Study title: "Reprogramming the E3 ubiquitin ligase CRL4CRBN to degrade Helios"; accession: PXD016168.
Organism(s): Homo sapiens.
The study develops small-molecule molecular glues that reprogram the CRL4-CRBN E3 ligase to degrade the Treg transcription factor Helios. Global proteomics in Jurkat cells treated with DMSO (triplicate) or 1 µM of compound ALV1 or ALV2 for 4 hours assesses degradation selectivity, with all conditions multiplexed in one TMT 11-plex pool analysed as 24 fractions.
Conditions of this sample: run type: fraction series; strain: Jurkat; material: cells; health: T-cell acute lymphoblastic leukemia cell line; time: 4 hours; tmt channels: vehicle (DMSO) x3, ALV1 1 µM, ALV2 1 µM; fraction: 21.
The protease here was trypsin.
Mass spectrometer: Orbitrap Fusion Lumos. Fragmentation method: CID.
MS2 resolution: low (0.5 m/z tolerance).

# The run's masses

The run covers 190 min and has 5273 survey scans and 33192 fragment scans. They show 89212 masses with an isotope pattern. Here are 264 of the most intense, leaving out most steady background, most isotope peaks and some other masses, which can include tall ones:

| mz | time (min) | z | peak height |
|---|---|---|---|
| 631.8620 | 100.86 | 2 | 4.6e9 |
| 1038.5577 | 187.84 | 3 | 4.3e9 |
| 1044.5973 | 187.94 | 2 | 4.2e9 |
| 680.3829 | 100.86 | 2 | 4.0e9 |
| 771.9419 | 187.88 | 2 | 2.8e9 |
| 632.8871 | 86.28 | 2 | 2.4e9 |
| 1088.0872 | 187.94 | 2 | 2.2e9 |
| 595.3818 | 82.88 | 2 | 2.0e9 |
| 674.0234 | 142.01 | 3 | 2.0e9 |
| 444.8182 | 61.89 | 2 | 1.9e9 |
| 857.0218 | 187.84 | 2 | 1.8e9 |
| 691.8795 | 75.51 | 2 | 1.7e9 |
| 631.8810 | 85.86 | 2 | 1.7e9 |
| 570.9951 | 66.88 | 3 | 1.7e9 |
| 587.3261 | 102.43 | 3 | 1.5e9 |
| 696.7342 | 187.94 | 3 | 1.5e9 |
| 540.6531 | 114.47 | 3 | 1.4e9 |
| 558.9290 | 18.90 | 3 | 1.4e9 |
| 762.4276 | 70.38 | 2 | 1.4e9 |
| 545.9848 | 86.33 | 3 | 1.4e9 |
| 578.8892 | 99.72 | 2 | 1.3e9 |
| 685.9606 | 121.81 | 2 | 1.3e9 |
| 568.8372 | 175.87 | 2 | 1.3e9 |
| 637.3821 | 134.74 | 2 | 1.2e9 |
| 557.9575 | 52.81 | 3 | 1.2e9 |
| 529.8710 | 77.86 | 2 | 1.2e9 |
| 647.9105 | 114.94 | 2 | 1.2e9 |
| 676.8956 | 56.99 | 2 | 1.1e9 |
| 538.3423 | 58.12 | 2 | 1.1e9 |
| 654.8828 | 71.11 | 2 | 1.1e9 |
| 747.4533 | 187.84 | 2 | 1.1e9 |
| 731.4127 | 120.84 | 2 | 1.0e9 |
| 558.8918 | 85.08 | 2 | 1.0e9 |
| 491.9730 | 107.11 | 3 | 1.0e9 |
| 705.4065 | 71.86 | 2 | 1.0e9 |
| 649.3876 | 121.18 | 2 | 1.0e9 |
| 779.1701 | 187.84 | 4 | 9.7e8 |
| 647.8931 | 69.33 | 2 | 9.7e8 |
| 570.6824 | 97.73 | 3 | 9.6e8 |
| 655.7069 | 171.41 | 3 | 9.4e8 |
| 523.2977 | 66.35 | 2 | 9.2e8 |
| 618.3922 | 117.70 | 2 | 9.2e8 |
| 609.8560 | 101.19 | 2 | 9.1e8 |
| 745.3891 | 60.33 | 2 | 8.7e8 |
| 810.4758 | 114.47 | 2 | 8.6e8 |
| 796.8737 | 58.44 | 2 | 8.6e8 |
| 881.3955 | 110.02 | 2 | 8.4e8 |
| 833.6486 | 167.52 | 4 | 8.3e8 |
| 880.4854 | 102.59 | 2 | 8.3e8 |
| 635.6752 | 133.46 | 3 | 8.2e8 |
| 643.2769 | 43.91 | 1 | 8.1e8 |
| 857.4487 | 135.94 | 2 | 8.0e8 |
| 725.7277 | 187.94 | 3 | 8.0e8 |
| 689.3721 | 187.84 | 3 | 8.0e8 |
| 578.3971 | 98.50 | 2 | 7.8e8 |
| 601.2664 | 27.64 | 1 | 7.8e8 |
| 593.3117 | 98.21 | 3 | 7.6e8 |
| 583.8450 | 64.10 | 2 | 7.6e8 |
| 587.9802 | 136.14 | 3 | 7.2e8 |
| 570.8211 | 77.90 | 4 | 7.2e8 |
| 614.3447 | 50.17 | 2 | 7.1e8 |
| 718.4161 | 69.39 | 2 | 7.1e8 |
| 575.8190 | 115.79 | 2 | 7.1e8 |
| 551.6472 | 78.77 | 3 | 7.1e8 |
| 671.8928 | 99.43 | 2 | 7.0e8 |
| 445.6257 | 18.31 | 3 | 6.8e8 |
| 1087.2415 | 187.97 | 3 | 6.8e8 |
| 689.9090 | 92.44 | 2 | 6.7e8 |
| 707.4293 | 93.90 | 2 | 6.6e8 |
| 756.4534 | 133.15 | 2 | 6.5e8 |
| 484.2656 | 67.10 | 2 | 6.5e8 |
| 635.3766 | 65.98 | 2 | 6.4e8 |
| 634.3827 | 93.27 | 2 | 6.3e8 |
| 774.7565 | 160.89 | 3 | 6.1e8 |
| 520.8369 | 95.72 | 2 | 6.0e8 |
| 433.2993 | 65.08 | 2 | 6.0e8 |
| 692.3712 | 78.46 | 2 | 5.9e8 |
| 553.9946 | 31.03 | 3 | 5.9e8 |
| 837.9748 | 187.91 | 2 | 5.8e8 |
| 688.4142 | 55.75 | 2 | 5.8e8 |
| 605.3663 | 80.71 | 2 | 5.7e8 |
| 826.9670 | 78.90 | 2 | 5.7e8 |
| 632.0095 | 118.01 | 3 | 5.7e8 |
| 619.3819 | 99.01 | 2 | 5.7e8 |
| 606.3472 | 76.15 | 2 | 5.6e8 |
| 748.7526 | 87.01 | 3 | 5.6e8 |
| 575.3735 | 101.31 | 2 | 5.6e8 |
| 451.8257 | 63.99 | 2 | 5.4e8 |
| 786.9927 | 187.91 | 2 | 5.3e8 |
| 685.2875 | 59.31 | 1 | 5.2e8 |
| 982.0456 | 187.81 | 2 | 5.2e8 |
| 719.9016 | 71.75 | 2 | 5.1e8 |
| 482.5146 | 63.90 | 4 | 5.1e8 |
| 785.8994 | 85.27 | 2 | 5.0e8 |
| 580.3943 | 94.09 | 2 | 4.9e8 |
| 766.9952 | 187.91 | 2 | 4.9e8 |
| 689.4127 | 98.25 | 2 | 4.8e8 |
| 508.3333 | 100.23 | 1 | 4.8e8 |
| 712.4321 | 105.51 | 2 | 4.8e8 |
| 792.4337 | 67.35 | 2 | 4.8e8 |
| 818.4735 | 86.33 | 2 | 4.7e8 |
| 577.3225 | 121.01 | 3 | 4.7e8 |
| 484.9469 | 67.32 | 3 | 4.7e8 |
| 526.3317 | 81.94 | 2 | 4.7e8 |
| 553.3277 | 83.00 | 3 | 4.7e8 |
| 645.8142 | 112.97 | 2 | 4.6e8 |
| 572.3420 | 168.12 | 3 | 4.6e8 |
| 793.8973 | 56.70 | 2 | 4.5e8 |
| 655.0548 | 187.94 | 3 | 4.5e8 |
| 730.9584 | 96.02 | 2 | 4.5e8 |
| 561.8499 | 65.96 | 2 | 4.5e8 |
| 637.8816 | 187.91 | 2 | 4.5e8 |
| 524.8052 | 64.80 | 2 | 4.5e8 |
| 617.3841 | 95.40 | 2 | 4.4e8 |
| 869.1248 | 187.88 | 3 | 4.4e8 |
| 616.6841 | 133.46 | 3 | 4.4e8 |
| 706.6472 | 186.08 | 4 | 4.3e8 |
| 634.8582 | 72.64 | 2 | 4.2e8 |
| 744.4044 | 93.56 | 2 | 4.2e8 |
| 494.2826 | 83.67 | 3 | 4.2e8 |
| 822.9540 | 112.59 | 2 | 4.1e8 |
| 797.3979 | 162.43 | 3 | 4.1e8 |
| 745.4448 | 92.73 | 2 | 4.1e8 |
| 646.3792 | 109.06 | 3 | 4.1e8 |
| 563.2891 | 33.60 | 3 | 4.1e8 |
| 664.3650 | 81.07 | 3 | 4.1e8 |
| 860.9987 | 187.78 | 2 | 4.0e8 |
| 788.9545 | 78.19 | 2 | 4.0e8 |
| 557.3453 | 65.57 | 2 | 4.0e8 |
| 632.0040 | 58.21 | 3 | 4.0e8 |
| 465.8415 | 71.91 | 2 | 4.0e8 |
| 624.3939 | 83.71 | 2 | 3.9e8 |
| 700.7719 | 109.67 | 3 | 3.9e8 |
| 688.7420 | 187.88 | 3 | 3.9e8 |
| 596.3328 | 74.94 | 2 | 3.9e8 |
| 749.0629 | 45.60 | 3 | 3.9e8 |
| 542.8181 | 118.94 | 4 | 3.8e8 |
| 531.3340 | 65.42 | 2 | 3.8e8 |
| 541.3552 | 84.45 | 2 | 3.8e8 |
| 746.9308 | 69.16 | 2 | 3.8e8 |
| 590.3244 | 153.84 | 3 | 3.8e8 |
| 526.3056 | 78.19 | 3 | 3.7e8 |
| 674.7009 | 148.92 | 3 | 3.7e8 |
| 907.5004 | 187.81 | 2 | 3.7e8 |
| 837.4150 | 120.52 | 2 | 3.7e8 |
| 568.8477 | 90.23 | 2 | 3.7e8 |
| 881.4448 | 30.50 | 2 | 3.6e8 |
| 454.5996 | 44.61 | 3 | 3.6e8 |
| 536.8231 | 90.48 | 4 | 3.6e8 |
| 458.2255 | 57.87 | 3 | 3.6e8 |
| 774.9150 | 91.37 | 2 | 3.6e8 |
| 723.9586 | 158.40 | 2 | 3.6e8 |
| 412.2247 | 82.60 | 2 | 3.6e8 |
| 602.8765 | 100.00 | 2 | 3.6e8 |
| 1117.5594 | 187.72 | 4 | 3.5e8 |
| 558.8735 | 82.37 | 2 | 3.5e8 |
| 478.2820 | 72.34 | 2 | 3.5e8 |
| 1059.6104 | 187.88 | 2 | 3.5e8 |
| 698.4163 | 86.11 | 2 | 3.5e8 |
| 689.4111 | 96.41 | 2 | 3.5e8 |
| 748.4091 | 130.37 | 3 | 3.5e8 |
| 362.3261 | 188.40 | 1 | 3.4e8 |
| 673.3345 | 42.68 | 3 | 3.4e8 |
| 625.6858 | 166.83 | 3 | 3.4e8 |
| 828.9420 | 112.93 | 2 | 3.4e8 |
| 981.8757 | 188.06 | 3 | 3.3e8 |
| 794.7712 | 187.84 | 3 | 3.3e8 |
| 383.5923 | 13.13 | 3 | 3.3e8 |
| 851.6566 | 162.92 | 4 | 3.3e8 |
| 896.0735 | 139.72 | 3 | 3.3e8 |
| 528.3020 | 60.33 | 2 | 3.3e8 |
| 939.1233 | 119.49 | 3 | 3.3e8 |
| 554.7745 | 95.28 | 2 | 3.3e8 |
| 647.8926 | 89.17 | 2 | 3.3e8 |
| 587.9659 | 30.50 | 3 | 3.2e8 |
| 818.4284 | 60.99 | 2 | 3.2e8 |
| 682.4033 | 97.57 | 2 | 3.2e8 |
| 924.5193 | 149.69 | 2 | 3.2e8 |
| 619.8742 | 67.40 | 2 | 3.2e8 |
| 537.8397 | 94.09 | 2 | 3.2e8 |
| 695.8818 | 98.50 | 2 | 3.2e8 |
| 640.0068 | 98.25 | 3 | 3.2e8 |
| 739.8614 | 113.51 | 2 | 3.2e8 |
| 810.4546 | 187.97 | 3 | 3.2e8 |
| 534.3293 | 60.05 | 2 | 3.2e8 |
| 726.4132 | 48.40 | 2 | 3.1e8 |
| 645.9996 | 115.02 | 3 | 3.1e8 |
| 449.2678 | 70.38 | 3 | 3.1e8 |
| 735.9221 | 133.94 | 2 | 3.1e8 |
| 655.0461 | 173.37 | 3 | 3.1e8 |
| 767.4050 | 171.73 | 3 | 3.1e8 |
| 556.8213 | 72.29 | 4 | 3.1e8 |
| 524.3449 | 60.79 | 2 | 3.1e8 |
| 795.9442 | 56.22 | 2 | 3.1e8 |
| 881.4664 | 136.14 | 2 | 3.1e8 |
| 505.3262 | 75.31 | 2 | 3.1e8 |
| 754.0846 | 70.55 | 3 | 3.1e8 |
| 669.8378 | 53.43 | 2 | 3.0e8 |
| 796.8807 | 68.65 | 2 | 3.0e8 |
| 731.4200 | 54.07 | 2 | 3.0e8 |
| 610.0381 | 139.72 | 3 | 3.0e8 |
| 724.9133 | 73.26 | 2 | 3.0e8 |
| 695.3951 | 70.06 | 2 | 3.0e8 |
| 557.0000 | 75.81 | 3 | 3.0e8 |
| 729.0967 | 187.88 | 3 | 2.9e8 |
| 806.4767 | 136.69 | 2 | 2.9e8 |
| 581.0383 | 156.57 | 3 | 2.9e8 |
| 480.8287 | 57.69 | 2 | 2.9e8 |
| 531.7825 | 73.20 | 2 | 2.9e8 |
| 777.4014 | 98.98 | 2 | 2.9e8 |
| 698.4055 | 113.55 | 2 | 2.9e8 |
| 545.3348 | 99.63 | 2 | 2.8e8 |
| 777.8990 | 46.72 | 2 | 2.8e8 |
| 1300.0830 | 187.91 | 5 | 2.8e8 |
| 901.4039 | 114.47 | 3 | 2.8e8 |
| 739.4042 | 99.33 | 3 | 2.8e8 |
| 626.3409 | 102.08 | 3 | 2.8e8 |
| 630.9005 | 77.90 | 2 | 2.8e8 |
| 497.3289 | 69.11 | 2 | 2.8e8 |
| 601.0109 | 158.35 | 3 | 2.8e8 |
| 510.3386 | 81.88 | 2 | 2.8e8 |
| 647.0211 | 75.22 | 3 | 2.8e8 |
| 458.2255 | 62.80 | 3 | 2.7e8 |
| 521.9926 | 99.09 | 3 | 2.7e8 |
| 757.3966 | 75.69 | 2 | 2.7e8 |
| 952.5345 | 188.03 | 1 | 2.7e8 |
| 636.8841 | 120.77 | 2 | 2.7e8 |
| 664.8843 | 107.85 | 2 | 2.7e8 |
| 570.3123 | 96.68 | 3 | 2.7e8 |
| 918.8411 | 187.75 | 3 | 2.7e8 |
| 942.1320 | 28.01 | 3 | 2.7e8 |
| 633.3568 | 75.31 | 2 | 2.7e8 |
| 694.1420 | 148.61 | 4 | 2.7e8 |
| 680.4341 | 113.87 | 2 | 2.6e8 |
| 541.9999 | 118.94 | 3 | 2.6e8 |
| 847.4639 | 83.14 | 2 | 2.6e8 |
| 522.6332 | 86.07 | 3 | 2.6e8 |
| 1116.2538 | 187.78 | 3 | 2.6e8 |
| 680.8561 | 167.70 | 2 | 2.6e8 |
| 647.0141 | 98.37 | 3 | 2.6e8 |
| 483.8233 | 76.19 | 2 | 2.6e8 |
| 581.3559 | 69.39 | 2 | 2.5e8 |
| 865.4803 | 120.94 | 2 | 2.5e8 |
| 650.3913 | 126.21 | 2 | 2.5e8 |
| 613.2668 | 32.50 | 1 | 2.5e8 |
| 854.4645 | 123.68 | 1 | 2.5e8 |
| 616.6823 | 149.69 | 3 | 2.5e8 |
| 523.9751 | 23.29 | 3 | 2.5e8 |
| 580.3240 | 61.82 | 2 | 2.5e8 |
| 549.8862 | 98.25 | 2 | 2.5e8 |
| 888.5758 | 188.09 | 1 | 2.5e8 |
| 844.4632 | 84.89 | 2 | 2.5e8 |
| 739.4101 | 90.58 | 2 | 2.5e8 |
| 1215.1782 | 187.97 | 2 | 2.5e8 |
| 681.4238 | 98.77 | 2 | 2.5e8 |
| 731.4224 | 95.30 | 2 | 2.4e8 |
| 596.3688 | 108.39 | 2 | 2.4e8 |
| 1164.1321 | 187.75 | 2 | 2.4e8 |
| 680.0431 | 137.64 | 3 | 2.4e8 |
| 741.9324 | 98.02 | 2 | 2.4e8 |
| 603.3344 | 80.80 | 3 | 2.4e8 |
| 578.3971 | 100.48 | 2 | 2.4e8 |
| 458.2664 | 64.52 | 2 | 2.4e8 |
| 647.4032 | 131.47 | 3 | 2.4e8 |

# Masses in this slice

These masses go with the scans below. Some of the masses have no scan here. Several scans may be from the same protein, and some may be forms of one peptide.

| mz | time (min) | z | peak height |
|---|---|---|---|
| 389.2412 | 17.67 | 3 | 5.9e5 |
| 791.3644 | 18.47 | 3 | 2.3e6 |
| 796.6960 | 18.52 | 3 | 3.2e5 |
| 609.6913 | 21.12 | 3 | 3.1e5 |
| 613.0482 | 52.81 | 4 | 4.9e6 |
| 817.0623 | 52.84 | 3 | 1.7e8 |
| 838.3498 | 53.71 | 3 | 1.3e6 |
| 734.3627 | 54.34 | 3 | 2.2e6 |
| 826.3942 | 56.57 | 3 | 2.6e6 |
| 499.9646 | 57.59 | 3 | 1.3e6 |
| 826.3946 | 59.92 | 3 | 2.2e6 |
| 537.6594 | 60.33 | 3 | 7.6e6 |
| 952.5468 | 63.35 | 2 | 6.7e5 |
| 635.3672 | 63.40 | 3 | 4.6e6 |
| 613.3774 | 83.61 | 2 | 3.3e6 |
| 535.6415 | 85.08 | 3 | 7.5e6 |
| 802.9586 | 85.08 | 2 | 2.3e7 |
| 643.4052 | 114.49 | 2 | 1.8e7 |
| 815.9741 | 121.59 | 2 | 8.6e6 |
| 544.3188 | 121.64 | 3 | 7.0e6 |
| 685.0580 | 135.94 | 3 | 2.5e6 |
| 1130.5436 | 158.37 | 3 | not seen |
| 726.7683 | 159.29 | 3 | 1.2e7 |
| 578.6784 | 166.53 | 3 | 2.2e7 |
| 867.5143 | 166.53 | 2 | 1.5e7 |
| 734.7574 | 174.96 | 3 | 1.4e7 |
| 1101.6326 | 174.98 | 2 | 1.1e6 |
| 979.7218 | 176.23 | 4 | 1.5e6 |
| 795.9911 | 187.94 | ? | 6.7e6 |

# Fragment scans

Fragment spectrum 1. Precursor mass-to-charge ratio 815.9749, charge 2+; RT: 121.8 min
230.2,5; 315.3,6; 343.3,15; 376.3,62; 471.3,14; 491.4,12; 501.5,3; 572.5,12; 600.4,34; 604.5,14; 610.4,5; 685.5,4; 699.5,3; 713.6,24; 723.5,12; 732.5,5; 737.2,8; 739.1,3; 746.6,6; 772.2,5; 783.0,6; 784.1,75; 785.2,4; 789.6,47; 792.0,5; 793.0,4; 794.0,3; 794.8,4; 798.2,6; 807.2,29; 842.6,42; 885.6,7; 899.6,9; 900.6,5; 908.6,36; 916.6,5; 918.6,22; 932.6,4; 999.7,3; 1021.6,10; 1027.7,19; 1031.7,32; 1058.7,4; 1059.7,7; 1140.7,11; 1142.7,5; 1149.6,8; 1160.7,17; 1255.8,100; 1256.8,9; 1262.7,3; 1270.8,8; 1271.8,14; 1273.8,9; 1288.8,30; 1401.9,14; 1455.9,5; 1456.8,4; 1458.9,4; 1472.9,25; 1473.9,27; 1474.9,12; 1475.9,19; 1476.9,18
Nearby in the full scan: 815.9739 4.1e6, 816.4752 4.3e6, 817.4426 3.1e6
Proposed sequence: [TMT6plex]-IQELEGQLDK[TMT6plex]
Confidence: 99%
Other contenders: none in contention
Source protein: Centromere protein F (CENPF, P49454)
Peaks accounted for:
315.3	a1
343.3	b1
376.3	y1
471.3	b2
491.4	y2
572.5	a3
600.4	b3
604.5	y3
685.5	a4
713.6	b4
732.5	y4
789.6	y5
807.2	precursor-H2O++
842.6	b5
899.6	b6
918.6	y6
999.7	a7
1027.7	b7
1031.7	y7
1140.7	b8
1142.7	y8-H2O
1160.7	y8
1255.8	b9
1256.8	b9 13C
1270.8	y9-H2O
1271.8	y9-NH3
1288.8	y9

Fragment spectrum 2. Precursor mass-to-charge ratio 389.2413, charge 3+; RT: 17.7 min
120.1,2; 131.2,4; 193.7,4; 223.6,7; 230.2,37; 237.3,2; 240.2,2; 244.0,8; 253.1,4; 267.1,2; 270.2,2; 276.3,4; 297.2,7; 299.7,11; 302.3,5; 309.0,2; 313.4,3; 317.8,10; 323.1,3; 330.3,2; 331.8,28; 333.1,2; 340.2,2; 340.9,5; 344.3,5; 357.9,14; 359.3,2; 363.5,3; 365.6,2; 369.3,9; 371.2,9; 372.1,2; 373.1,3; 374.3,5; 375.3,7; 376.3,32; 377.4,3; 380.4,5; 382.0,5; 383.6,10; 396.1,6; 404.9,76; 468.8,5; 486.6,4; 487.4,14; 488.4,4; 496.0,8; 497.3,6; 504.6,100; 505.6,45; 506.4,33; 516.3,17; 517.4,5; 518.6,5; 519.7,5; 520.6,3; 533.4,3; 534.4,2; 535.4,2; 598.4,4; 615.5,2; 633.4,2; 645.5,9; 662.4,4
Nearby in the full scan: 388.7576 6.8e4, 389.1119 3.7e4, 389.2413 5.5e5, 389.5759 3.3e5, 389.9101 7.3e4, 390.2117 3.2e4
Proposed sequence: unknown

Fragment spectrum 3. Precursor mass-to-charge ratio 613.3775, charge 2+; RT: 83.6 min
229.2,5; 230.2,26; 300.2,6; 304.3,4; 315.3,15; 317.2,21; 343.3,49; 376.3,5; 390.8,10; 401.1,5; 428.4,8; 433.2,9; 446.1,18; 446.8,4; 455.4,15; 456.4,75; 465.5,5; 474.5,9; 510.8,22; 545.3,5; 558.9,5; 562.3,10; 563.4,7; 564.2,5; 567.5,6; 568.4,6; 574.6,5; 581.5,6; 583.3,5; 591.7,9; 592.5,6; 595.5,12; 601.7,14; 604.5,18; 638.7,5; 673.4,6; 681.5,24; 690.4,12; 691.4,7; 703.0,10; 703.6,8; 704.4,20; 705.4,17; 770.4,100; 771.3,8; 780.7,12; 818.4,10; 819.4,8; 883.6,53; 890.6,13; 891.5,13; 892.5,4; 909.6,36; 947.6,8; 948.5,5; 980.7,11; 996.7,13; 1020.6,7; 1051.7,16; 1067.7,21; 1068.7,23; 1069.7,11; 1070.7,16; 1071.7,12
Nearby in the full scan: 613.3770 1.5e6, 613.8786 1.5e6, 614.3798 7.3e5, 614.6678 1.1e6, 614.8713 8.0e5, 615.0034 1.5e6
Proposed sequence: [TMT6plex]-LLPQVEAAR
Confidence: 99%
Other contenders: none in contention
Source protein: Centrosomal AT-AC splicing factor (CENATAC, Q86UT8)
Peaks accounted for:
229.2	y2-NH3
300.2	y3-NH3
315.3	a1
317.2	y3
343.3	b1
428.4	a2
456.4	b2
545.3	y5
604.5	precursor-H2O++
673.4	y6
681.5	b4
770.4	y7
771.3	y7 13C
780.7	b5
883.6	y8
891.5	b6-H2O
892.5	b6-H2O 13C
909.6	b6
980.7	b7
1051.7	b8

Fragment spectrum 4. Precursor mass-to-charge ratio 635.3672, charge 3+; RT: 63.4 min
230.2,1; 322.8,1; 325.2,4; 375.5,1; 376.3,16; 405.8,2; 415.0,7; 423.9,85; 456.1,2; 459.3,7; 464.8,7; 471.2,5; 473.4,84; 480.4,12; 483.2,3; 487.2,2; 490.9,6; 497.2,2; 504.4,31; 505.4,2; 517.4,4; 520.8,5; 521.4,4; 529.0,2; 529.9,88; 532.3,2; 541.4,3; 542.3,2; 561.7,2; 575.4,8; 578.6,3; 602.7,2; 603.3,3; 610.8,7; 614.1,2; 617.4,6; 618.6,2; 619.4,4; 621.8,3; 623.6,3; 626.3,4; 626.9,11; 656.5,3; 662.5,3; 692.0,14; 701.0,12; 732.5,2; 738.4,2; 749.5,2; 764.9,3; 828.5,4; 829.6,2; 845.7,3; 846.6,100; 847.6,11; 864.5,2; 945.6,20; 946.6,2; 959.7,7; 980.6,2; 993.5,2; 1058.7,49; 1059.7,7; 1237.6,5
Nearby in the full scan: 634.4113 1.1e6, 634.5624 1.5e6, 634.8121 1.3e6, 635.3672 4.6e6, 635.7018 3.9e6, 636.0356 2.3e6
Proposed sequence: [TMT6plex]-TSVSQNVIPSSAQK[TMT6plex]
Confidence: 99%
Other contenders: none in contention
Source protein: Centromere protein C (CENPC, Q03188)
Peaks accounted for:
376.3	y1
423.9	y6++ or b6++
473.4	b7++
480.4	y7++
504.4	y2
505.4	y2 13C
517.4	b3
529.9	y8++ or b8++
575.4	y3
621.8	b10++
656.5	b11-H2O++
662.5	y4
692.0	b12-H2O++
701.0	b12++
749.5	y5
764.9	b13++
846.6	y6
847.6	y6 13C
945.6	b7
946.6	b7 13C
959.7	y7
1058.7	y8 or b8

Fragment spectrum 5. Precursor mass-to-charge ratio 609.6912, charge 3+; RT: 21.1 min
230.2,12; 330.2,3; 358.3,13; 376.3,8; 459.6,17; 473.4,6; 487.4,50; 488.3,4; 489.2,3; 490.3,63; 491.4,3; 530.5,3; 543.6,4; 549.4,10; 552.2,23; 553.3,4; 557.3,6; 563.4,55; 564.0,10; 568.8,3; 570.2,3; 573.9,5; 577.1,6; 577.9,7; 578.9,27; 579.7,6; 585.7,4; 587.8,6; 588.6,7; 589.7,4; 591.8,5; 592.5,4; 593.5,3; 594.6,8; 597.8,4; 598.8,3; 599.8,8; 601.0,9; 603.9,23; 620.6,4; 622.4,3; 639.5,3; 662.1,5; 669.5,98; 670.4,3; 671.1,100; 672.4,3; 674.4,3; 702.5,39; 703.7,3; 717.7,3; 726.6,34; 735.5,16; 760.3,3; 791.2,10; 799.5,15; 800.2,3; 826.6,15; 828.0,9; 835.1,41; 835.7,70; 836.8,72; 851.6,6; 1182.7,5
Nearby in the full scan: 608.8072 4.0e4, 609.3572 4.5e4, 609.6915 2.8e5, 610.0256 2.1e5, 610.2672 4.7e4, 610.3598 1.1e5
Proposed sequence: [TMT6plex]-QEPSPK[TMT6plex]PN[Deamidated]NK[TMT6plex]
Confidence: 98%
Other contenders: none in contention
Source protein: Cleavage and polyadenylation specificity factor subunit 7 (CPSF7, Q8N684)
Peaks accounted for:
330.2	a1
358.3	b1
376.3	y1
473.4	y2-NH3
487.4	b2
488.3	b2 13C
490.3	y2
491.4	y2 13C
530.5	y5++
563.4	b6++
578.9	y6++
603.9	precursor-H2O+++
622.4	y7++
669.5	b8++
671.1	y8++
702.5	y4
703.7	y4 13C
726.6	b9++
735.5	y9++

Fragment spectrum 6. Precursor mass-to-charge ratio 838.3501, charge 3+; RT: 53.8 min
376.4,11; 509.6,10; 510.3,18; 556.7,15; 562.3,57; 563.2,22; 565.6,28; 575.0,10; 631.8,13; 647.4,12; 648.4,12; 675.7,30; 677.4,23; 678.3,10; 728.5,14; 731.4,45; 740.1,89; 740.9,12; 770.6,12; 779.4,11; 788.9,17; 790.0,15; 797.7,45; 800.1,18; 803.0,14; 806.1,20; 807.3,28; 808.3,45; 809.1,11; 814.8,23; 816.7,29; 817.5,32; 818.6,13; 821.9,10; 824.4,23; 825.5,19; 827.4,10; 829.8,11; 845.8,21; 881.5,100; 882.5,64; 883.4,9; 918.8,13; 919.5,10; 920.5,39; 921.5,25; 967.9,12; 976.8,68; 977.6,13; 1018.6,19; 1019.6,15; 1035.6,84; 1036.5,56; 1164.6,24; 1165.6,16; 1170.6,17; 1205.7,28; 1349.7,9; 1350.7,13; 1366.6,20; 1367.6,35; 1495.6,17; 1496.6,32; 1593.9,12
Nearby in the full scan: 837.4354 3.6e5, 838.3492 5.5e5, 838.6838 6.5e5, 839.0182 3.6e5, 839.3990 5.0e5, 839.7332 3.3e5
Proposed sequence: [TMT6plex]-AGC[Carbamidomethyl]EC[Carbamidomethyl]LN[Deamidated]ESDEHGFDNC[Carbamidomethyl]LR
Confidence: 98%
Other contenders: none in contention
Source protein: Thioredoxin-like protein 1 (TXNL1, O43396)
Peaks accounted for:
562.3	y4
563.2	y4 13C
631.8	y10++
647.4	b4
675.7	y11++
677.4	y5
678.3	y5 13C
740.1	y12++
797.7	y13++
824.4	y6
881.5	y7
882.5	y7 13C
920.5	b6
921.5	b6 13C
976.8	b15++
1018.6	y8
1019.6	y8 13C
1035.6	b7
1036.5	b7 13C
1164.6	b8
1165.6	b8 13C
1349.7	y11
1366.6	b10
1495.6	b11

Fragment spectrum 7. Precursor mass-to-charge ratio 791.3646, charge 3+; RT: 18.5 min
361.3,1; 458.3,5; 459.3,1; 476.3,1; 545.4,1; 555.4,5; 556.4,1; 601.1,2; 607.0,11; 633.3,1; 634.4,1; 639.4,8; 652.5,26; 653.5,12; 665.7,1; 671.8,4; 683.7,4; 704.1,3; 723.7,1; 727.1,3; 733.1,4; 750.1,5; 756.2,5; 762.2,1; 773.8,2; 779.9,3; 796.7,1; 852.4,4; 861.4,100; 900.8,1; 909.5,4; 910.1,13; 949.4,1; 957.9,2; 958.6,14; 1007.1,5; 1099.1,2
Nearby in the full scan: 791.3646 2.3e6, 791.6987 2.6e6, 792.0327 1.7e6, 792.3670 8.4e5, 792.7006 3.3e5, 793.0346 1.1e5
Proposed sequence: [TMT6plex]-DHMNASAQGHSPEEPPPPSSA
Confidence: 90%
Other contenders: none in contention
Source protein: BLOC-1-related complex subunit 8 (BORCS8, Q96FH0)
Peaks accounted for:
458.3	y5
459.3	y5 13C
555.4	y6
556.4	y6 13C
607.0	b15+++ or y12-H2O++
639.4	b16+++ or b10++
652.5	y7
653.5	y7 13C
683.7	b11++
861.4	b14++
909.5	b15++
957.9	b16++

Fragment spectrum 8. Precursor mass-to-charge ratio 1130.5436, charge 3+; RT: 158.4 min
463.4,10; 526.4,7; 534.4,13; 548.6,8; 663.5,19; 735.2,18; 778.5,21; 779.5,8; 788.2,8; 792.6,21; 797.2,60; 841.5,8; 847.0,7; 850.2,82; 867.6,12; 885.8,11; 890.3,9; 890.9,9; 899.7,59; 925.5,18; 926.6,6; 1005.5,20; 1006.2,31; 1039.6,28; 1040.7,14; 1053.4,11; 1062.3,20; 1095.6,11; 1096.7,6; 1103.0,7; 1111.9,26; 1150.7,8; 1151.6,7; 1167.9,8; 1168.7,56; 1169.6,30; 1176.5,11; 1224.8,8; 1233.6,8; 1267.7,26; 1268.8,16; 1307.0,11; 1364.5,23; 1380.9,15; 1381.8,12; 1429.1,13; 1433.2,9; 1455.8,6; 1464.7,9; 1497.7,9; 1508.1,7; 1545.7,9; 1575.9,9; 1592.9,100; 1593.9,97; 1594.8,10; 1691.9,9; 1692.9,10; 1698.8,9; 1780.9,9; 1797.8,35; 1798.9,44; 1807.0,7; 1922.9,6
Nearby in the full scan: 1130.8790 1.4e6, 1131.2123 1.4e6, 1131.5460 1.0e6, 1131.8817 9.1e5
Proposed sequence: APK[TMT6plex]PEDIDEEDDDVPDLVENFDEASK[TMT6plex]
Confidence: 99%
Other contenders: none in contention
Source protein: Transcription factor BTF3 homolog 4 (BTF3L4, Q96K17)
Peaks accounted for:
463.4	y2
526.4	b3
534.4	y3
548.6	b8++
663.5	y4
735.2	b11++
778.5	y5
779.5	y5 13C
792.6	b12++
797.2	y12++
850.2	b13++
867.6	b6
899.7	b14++
925.5	y6
926.6	y6 13C
1005.5	b16++
1039.6	y7
1040.7	y7 13C
1062.3	b17++
1095.6	b8
1096.7	b8 13C
1111.9	b18++
1150.7	y8-H2O
1168.7	y8
1169.6	y8 13C
1176.5	b19++
1224.8	b9
1267.7	y9
1268.8	y9 13C
1307.0	b21++
1364.5	b22++
1380.9	y10
1381.8	y10 13C
1429.1	b23++
1508.1	b25++
1575.9	y12-NH3
1592.9	y12
1593.9	y12 13C
1691.9	y13
1692.9	y13 13C
1698.8	b13
1780.9	b14-NH3
1797.8	b14
1798.9	b14 13C
1807.0	y14

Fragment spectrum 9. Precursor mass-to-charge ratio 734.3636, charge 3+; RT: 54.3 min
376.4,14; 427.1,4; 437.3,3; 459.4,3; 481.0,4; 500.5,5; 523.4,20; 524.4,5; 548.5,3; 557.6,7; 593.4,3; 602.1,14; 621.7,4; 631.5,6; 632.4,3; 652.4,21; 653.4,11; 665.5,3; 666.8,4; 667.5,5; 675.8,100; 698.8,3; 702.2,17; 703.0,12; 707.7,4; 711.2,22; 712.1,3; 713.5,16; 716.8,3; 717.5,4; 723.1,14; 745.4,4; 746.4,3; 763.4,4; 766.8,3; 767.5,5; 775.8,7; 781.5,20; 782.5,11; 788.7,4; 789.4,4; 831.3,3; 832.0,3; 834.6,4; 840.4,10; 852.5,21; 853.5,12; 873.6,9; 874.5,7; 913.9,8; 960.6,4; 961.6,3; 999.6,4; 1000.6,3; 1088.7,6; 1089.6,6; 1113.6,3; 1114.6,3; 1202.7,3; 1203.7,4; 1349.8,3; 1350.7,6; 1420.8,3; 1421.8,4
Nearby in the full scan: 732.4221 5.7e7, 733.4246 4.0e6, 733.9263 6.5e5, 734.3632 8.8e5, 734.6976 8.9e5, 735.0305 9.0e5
Proposed sequence: [TMT6plex]-QC[Carbamidomethyl]LNQSQNFAEEM[Oxidation]K[TMT6plex]
Confidence: 99%
Other contenders: none in contention
Source protein: Centromere protein F (CENPF, P49454)
Peaks accounted for:
376.4	y1
523.4	y2
524.4	y2 13C
557.6	y7++
602.1	b8++
631.5	b3
632.4	b3 13C
652.4	y3
653.4	y3 13C
675.8	b9++
702.2	b10-H2O++
711.2	b10++
717.5	a4
745.4	b4
763.4	y4-H2O
781.5	y4
782.5	y4 13C
834.6	y5-H2O
852.5	y5
853.5	y5 13C
873.6	b5
960.6	b6
999.6	y6
1088.7	b7
1113.6	y7
1114.6	y7 13C
1202.7	b8
1349.8	b9
1420.8	b10

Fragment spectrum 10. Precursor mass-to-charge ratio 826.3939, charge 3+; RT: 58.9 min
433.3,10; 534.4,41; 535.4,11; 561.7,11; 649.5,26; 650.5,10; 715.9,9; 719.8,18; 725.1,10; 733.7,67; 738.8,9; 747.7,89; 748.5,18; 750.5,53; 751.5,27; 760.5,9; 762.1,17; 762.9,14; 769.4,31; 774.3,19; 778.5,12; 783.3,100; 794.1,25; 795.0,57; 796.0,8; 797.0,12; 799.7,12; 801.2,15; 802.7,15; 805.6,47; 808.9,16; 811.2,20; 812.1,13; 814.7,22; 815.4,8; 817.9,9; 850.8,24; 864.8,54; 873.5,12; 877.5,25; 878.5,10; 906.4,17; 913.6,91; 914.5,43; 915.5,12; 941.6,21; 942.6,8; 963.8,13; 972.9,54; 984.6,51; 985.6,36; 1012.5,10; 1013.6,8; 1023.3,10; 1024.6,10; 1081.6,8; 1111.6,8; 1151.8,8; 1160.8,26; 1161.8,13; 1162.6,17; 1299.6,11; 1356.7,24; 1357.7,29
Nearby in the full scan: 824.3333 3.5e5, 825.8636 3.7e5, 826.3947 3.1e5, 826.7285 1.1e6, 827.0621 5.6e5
Proposed sequence: [TMT6plex]-S[Formyl]C[Carbamidomethyl]SGVEFSTSGHAYTDTGK[TMT6plex]
Confidence: 40%
Other contenders: [TMT6plex]-SC[Carbamidomethyl]S[Formyl]GVEFSTSGHAYTDTGK[TMT6plex] [40%]
Same sequence; the site is what is uncertain.
Source protein: Non-selective voltage-gated ion channel VDAC3 (VDAC3, Q9Y277)
Peaks accounted for, assuming the first:
433.3	y2
534.4	y3
535.4	y3 13C
649.5	y4
747.7	b12++
750.5	y5
751.5	y5 13C
783.3	b13++
801.2	y13++
864.8	b14++
877.5	b6
878.5	b6 13C
913.6	y6
914.5	y6 13C
984.6	y7
985.6	y7 13C
1023.3	b17++
1024.6	b7
1111.6	b8
1299.6	b10
1356.7	b11

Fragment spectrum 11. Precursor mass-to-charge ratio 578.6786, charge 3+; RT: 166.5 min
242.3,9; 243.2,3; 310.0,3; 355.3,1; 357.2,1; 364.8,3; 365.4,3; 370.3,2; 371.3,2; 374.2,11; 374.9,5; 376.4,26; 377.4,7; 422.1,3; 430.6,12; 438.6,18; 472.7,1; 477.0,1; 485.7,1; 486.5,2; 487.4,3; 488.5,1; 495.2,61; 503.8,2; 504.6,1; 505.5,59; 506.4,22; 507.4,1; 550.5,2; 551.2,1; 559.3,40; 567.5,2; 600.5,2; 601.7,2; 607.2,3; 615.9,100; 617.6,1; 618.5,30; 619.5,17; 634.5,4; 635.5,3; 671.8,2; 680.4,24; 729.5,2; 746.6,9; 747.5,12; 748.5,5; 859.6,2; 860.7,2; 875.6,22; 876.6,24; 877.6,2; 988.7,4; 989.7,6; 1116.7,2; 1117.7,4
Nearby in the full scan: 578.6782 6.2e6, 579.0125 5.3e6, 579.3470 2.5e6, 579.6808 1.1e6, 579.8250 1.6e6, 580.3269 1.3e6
Proposed sequence: [TMT6plex]-FQELQLQLEK[TMT6plex]
Confidence: 99%
Other contenders: none in contention
Source protein: Centromere protein F (CENPF, P49454)
Peaks accounted for:
310.0	y3++
374.2	y4++ or b4++
376.4	y1
377.4	b1
430.6	y5++
438.6	b5++
495.2	b6++
505.5	y2 or b2
559.3	b7++
618.5	y3
634.5	b3
746.6	y4
747.5	b4
748.5	b4 13C
859.6	y5
875.6	b5
988.7	b6
1116.7	b7

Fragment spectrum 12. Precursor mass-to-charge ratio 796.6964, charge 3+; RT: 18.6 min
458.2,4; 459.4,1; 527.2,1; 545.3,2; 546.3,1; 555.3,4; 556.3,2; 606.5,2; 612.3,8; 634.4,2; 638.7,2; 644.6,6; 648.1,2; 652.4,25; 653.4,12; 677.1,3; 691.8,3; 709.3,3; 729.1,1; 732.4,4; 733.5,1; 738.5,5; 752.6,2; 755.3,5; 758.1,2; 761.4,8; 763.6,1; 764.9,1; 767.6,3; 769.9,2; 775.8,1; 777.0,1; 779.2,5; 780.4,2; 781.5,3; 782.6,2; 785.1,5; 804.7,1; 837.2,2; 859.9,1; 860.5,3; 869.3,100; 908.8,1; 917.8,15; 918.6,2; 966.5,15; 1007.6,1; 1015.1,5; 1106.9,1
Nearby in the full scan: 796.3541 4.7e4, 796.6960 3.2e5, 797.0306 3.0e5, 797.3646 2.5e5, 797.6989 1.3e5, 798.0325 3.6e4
Against scan 7, the neutral mass is about 16.00 Da heavier. The peaks in common include that scan's y5, y6 and y7. Moved by the same mass, divided by the ion's charge: that scan's b14++ to 869.3, b15++ to 917.8.
Proposed sequence: [TMT6plex]-DHM[Oxidation]NASAQGHSPEEPPPPSSA
Confidence: 90%
Other contenders: none in contention
Source protein: BLOC-1-related complex subunit 8 (BORCS8, Q96FH0)
Peaks accounted for:
458.2	y5
459.4	y5 13C
555.3	y6
556.3	y6 13C
612.3	b15+++ or b3-NH3
634.4	y7-H2O
652.4	y7
653.4	y7 13C
781.5	y8
782.6	y8 13C
869.3	b14++
917.8	b15++

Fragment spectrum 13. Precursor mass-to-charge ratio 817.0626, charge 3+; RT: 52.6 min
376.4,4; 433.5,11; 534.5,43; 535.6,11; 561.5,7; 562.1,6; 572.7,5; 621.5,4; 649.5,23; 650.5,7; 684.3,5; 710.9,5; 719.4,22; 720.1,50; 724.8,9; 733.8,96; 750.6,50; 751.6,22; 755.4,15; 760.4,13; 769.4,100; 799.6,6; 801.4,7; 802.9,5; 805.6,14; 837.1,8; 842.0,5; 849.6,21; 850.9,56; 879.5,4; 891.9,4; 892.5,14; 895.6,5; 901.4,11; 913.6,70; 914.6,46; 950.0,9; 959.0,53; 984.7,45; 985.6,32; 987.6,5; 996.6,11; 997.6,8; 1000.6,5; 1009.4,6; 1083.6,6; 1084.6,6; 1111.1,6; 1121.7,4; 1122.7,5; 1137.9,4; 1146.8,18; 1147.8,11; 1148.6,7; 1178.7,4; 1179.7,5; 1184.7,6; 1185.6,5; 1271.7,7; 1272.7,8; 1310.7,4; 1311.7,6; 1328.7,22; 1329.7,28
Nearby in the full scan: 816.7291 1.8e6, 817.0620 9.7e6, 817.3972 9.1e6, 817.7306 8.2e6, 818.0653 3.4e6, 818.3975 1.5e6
Proposed sequence: [TMT6plex]-SC[Carbamidomethyl]SGVEFSTSGHAYTDTGK[TMT6plex]
Confidence: 99%
Other contenders: none in contention
Source protein: Non-selective voltage-gated ion channel VDAC3 (VDAC3, Q9Y277)
Peaks accounted for:
376.4	y1
433.5	y2
534.5	y3
535.6	y3 13C
561.5	y8++
621.5	b4
649.5	y4
650.5	y4 13C
733.8	b12++
750.6	y5
751.6	y5 13C
849.6	b6
850.9	b14++
895.6	y6-H2O
913.6	y6
914.6	y6 13C
984.7	y7
985.6	y7 13C
996.6	b7
997.6	b7 13C
1083.6	b8
1121.7	y8
1178.7	y9
1184.7	b9
1271.7	b10
1328.7	b11

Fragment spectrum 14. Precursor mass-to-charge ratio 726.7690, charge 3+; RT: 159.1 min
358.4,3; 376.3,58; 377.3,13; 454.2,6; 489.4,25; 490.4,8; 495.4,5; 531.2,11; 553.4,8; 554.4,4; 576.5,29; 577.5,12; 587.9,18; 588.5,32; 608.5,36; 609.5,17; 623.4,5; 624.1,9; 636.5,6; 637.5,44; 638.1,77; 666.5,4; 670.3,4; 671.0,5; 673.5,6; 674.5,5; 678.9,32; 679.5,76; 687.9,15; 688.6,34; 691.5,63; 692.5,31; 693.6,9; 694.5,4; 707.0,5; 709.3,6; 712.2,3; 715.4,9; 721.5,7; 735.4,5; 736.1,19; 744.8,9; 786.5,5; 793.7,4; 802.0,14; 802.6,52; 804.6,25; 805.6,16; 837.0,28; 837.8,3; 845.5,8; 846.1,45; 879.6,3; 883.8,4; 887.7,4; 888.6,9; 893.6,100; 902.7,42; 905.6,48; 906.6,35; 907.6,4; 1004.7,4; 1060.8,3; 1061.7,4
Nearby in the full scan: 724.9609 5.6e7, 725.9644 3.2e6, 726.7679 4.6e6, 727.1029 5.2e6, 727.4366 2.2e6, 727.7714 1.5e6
Proposed sequence: [TMT6plex]-QHIIPLENVTIDSIK[TMT6plex]
Confidence: 99%
Other contenders: none in contention
Source protein: Pleckstrin homology domain-containing family F member 2 (PLEKHF2, Q9H8W4)
Peaks accounted for:
376.3	y1
377.3	y1 13C
489.4	y2
490.4	y2 13C
495.4	b2
531.2	b7++
576.5	y3
577.5	y3 13C
587.9	b8++
608.5	b3
609.5	b3 13C
637.5	b9++
673.5	y4-H2O
687.9	b10++
691.5	y4
692.5	y4 13C
721.5	b4
744.8	b11++
802.0	b12++
804.6	y5
805.6	y5 13C
887.7	y6-H2O
888.6	y6-NH3
905.6	y6
906.6	y6 13C
1004.7	y7
1060.8	b7

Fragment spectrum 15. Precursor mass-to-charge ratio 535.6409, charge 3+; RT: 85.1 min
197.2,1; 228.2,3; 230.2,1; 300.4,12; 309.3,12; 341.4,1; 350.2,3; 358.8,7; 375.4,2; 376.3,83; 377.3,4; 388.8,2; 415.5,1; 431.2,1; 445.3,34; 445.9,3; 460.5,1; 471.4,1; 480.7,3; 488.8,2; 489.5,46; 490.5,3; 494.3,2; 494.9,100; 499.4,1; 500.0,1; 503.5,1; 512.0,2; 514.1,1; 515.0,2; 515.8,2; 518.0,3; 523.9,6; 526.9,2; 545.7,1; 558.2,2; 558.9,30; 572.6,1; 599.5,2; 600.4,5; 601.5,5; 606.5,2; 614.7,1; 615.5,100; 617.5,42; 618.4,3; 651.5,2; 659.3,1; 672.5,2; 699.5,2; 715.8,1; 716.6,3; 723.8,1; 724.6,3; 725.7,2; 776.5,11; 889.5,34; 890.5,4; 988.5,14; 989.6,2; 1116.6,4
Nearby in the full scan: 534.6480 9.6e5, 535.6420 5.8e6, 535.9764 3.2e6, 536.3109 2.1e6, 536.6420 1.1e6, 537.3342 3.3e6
Proposed sequence: [TMT6plex]-QC[Carbamidomethyl]EELVQIK[TMT6plex]
Confidence: 99%
Other contenders: none in contention
Source protein: Centromere protein F (CENPF, P49454)
Peaks accounted for:
300.4	y3-H2O++
309.3	y3++
358.8	y4++
376.3	y1
377.3	y1 13C
388.8	b4++
445.3	b5++
489.5	y2
490.5	y2 13C
494.9	b6++
558.9	b7++
599.5	y3-H2O
600.4	y3-NH3
606.5	b8-H2O++
615.5	b8++
617.5	y3
618.4	y3 13C
716.6	y4
776.5	b4
889.5	b5
890.5	b5 13C
988.5	b6
989.6	b6 13C
1116.6	b7

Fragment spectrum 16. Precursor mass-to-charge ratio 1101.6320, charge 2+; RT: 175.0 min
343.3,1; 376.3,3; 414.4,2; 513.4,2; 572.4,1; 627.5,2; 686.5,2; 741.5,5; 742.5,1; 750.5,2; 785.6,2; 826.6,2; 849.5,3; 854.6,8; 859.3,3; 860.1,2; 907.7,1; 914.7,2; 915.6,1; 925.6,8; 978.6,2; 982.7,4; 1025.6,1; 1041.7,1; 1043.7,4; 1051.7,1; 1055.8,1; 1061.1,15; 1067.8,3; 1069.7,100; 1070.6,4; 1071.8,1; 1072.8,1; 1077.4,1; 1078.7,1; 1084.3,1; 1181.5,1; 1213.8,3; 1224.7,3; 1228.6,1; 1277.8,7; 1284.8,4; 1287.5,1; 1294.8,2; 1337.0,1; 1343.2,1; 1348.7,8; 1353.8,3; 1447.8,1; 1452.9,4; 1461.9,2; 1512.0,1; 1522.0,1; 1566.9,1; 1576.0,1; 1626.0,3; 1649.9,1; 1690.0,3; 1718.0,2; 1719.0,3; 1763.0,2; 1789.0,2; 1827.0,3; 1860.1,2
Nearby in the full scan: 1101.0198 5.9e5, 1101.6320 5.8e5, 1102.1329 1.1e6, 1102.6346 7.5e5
Proposed sequence: [TMT6plex]-LAVNNIAGIEEVNM[Oxidation]IK[TMT6plex]
Confidence: 99%
Other contenders: none in contention
Source protein: Transcription factor BTF3 homolog 4 (BTF3L4, Q96K17)
Peaks accounted for:
376.3	y1
414.4	b2
513.4	b3
741.5	b5
742.5	b5 13C
750.5	y4
849.5	y5
854.6	b6
925.6	b7
978.6	y6
982.7	b8
1067.8	a9
1224.7	b10
1277.8	y9
1348.7	y10
1353.8	b11
1452.9	b12
1566.9	b13
1690.0	y13
1827.0	b15
1860.1	y15

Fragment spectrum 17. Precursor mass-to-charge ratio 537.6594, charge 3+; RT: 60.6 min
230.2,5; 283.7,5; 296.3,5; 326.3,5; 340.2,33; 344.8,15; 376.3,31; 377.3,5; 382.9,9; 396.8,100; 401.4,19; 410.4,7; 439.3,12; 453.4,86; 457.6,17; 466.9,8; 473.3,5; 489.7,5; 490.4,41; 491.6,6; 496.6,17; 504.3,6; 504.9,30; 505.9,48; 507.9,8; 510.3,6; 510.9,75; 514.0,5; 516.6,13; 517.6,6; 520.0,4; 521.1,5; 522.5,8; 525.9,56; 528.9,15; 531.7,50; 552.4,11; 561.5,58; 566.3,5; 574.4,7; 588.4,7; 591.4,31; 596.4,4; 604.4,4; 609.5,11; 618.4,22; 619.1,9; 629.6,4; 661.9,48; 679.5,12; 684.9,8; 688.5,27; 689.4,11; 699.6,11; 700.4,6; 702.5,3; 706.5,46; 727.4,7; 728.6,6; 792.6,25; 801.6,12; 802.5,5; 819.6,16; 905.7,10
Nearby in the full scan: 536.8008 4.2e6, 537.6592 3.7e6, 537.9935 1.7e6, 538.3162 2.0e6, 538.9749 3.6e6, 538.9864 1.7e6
Proposed sequence: [TMT6plex]-HQALLLDTNK[TMT6plex]
Confidence: 99%
Other contenders: none in contention
Source protein: Centromere protein F (CENPF, P49454)
Peaks accounted for:
283.7	b3++
296.3	y3++
340.2	b4++
376.3	y1
377.3	y1 13C
396.8	b5++
401.4	y5-H2O++
410.4	y5++
453.4	b6++
466.9	y6++
473.3	y2-NH3
490.4	y2
491.6	y2 13C
510.9	b7++
531.7	precursor-H2O+++
552.4	b8-H2O++
561.5	b8++
566.3	b3
574.4	y3-NH3
591.4	y3
609.5	b9-H2O++
618.4	b9++
679.5	b4
688.5	y4-H2O
706.5	y4
792.6	b5
801.6	y5-H2O
819.6	y5
905.7	b6

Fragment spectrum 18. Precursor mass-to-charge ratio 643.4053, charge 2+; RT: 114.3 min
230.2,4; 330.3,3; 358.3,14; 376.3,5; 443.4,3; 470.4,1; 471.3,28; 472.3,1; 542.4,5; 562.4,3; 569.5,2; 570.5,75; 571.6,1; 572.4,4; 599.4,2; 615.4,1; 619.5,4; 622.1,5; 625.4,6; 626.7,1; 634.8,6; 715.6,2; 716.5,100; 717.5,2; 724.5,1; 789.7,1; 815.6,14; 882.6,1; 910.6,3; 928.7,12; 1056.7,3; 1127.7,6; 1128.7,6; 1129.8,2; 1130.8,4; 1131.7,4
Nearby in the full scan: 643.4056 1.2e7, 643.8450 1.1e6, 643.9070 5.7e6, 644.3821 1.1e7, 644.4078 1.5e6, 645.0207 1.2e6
Proposed sequence: [TMT6plex]-QLVPGWK[TMT6plex]
Confidence: 99%
Other contenders: none in contention
Source protein: ARL14 effector protein (ARL14EP, Q8N8R7)
Peaks accounted for:
330.3	a1
358.3	b1
376.3	y1
443.4	a2
471.3	b2
472.3	b2 13C
542.4	a3
562.4	y2
570.5	b3
571.6	b3 13C
619.5	y3
716.5	y4
717.5	y4 13C
724.5	b5
815.6	y5
910.6	b6
928.7	y6

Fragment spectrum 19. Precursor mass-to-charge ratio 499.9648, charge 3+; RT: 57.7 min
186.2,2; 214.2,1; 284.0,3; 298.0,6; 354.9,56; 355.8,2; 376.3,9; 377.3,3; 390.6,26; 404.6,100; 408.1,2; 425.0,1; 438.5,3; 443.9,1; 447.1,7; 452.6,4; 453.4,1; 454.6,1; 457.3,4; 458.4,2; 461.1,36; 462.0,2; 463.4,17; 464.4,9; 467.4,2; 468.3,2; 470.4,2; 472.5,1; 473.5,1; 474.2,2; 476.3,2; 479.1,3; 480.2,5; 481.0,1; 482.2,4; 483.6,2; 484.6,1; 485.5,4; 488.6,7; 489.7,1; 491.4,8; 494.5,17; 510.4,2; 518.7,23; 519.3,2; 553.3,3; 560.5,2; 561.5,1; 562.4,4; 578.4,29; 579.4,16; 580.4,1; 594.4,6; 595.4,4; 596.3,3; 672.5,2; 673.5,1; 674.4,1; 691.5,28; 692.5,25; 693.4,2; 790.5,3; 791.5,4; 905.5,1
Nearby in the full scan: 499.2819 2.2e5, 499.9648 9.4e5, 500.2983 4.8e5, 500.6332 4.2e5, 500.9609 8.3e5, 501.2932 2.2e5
Proposed sequence: [TMT6plex]-NLHNVLDSK[TMT6plex]
Confidence: 99%
Other contenders: none in contention
Source protein: Centromere protein F (CENPF, P49454)
Peaks accounted for:
354.9	b4++
376.3	y1
377.3	y1 13C
404.6	b5++
457.3	b2
461.1	b6++
463.4	y2
518.7	b7++
578.4	y3
594.4	b3
691.5	y4
790.5	y5

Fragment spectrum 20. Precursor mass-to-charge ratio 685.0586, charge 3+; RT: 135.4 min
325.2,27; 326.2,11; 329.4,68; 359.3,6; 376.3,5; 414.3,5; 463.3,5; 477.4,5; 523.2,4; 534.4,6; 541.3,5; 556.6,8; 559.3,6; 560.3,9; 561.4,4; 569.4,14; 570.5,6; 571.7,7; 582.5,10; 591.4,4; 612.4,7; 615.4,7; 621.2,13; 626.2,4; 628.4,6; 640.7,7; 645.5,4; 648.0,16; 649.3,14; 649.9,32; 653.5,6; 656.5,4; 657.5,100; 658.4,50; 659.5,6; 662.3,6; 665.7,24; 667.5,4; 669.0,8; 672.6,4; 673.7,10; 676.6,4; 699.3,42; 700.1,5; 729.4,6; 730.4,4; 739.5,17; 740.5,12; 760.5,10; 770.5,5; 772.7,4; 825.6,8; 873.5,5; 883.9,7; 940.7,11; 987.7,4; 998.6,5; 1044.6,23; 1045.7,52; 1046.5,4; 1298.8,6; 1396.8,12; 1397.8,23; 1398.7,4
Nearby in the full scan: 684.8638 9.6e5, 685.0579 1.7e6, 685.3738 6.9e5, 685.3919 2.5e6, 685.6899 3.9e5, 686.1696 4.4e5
Proposed sequence: [TMT6plex]-EPIGLSGDLEGVPPSK[TMT6plex]
Confidence: 99%
Other contenders: none in contention
Source protein: Isoform 2 of B-cell CLL/lymphoma 7 protein family member A (BCL7A, Q4VC05-2)
Peaks accounted for:
329.4	y4++
376.3	y1
463.3	y2
541.3	a3
556.6	b9++
560.3	y3
561.4	y3 13C
569.4	b3
570.5	b3 13C
621.2	b10++
657.5	y4
658.4	y4 13C
699.3	b12++
739.5	b5
998.6	b8
1396.8	b12

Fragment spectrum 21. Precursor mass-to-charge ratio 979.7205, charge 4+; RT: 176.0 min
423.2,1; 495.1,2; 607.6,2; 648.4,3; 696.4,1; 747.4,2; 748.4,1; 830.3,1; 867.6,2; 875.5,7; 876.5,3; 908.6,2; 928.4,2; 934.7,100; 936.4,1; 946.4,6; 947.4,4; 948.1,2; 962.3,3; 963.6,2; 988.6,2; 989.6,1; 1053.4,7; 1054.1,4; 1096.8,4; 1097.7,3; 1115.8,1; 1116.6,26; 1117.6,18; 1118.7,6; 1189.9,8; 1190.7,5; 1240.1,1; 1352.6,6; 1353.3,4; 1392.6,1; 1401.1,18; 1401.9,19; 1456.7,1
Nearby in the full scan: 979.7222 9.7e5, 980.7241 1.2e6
Proposed sequence: [TMT6plex]-C[Carbamidomethyl]EEVQLQPPEVWSPDPC[Carbamidomethyl]QPHSHDFLTDAIVR
Confidence: 90%
Other contenders: none in contention
Source protein: E3 ubiquitin-protein ligase TRIM41 (TRIM41, Q8WV44)
Peaks accounted for:
648.4	b3
747.4	b4
748.4	b4 13C
875.5	b5
876.5	b5 13C
934.7	y8
988.6	b6
989.6	b6 13C
1096.8	y19++
1116.6	b7
1117.6	b7 13C
1189.9	y20++
1352.6	y23++
1401.1	y24++

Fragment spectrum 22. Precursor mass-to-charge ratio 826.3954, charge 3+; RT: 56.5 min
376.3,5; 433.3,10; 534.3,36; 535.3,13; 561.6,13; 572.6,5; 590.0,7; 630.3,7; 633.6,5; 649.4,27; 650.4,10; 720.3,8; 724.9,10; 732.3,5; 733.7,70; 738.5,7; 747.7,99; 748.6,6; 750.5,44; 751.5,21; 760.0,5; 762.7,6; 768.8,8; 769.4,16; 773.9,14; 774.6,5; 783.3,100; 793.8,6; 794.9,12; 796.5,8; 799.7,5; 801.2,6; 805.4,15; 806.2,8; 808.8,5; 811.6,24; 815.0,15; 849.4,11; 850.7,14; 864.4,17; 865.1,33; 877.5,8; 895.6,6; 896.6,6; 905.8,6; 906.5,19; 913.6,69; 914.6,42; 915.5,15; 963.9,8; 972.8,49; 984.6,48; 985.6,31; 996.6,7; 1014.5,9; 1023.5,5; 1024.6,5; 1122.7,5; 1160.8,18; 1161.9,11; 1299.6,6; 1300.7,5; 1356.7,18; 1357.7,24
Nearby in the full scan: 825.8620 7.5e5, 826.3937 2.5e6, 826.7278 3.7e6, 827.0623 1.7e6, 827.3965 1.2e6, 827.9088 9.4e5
Proposed sequence: [TMT6plex]-SC[Carbamidomethyl]SGVEFS[Formyl]TSGHAYTDTGK[TMT6plex]
Confidence: 40%
Other contenders: [TMT6plex]-SC[Carbamidomethyl]SGVEFST[Formyl]SGHAYTDTGK[TMT6plex] [25%]; [TMT6plex]-SC[Carbamidomethyl]SGVEFSTS[Formyl]GHAYTDTGK[TMT6plex] [15%]
Same sequence; the site is what is uncertain.
Source protein: Non-selective voltage-gated ion channel VDAC3 (VDAC3, Q9Y277), if the peptide is right
Peaks accounted for, assuming the first:
376.3	y1
433.3	y2
534.3	y3
535.3	y3 13C
561.6	y8++
590.0	y9++
633.6	y10++
649.4	y4
720.3	b5
738.5	b12-H2O++
747.7	b12++
750.5	y5
751.5	y5 13C
773.9	b13-H2O++
783.3	b13++
806.2	y13-H2O++
815.0	y13++
849.4	b6
864.4	b14++
895.6	y6-H2O
913.6	y6
914.6	y6 13C
972.8	b16++
984.6	y7
985.6	y7 13C
996.6	b7
1299.6	b10
1300.7	b10 13C
1356.7	b11

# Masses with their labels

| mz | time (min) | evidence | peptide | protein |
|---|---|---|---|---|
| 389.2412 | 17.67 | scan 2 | no label | - |
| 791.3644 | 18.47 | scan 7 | [TMT6plex]-DHMNASAQGHSPEEPPPPSSA | BORCS8 |
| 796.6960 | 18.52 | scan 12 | [TMT6plex]-DHM[Oxidation]NASAQGHSPEEPPPPSSA | BORCS8 |
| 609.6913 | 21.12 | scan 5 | [TMT6plex]-QEPSPK[TMT6plex]PN[Deamidated]NK[TMT6plex] | CPSF7 |
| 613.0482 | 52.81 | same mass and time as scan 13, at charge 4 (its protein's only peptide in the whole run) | [TMT6plex]-SC[Carbamidomethyl]SGVEFSTSGHAYTDTGK[TMT6plex] | VDAC3 (rests on one peptide) |
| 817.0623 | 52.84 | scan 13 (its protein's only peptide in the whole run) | [TMT6plex]-SC[Carbamidomethyl]SGVEFSTSGHAYTDTGK[TMT6plex] | VDAC3 (rests on one peptide) |
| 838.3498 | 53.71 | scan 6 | [TMT6plex]-AGC[Carbamidomethyl]EC[Carbamidomethyl]LN[Deamidated]ESDEHGFDNC[Carbamidomethyl]LR | TXNL1 |
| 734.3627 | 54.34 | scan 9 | [TMT6plex]-QC[Carbamidomethyl]LNQSQNFAEEM[Oxidation]K[TMT6plex] | CENPF |
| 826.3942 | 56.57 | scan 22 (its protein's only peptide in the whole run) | [TMT6plex]-SC[Carbamidomethyl]SGVEFS[Formyl]TSGHAYTDTGK[TMT6plex] (only a guess) | VDAC3, if the peptide is right (rests on one peptide) |
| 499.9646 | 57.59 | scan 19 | [TMT6plex]-NLHNVLDSK[TMT6plex] | CENPF |
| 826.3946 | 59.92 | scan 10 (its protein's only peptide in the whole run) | [TMT6plex]-S[Formyl]C[Carbamidomethyl]SGVEFSTSGHAYTDTGK[TMT6plex] (site uncertain) | VDAC3 (rests on one peptide) |
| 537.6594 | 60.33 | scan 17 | [TMT6plex]-HQALLLDTNK[TMT6plex] | CENPF |
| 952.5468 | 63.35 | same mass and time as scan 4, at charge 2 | [TMT6plex]-TSVSQNVIPSSAQK[TMT6plex] | CENPC |
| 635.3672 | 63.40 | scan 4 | [TMT6plex]-TSVSQNVIPSSAQK[TMT6plex] | CENPC |
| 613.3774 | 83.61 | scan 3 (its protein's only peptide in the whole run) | [TMT6plex]-LLPQVEAAR | CENATAC (rests on one peptide) |
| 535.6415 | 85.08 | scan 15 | [TMT6plex]-QC[Carbamidomethyl]EELVQIK[TMT6plex] | CENPF |
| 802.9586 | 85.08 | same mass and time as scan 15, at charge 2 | [TMT6plex]-QC[Carbamidomethyl]EELVQIK[TMT6plex] | CENPF |
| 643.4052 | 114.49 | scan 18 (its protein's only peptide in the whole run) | [TMT6plex]-QLVPGWK[TMT6plex] | ARL14EP (rests on one peptide) |
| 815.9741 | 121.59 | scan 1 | [TMT6plex]-IQELEGQLDK[TMT6plex] | CENPF |
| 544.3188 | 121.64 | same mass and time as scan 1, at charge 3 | [TMT6plex]-IQELEGQLDK[TMT6plex] | CENPF |
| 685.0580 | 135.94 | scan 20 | [TMT6plex]-EPIGLSGDLEGVPPSK[TMT6plex] | BCL7A |
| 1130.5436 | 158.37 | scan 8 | APK[TMT6plex]PEDIDEEDDDVPDLVENFDEASK[TMT6plex] | BTF3L4 |
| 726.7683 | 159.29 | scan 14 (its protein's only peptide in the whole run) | [TMT6plex]-QHIIPLENVTIDSIK[TMT6plex] | PLEKHF2 (rests on one peptide) |
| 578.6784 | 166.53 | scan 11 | [TMT6plex]-FQELQLQLEK[TMT6plex] | CENPF |
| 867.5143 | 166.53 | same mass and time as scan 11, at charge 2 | [TMT6plex]-FQELQLQLEK[TMT6plex] | CENPF |
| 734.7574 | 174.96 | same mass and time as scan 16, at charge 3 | [TMT6plex]-LAVNNIAGIEEVNM[Oxidation]IK[TMT6plex] | BTF3L4 |
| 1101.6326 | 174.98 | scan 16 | [TMT6plex]-LAVNNIAGIEEVNM[Oxidation]IK[TMT6plex] | BTF3L4 |
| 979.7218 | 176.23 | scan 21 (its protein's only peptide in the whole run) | [TMT6plex]-C[Carbamidomethyl]EEVQLQPPEVWSPDPC[Carbamidomethyl]QPHSHDFLTDAIVR | TRIM41 (rests on one peptide) |
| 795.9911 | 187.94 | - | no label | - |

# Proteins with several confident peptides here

- Scans 1, 9, 11, 15, 17 and 19: 6 peptides of Centromere protein F (CENPF, P49454). These scans cover residues 20-29, 315-324, 514-527, 681-689, 852-860 and 2710-2719 of its 3114 residues.
- Scans 8 and 16: 2 peptides of Transcription factor BTF3 homolog 4 (BTF3L4, Q96K17). These scans cover residues 46-61 and 129-154 of its 158 residues.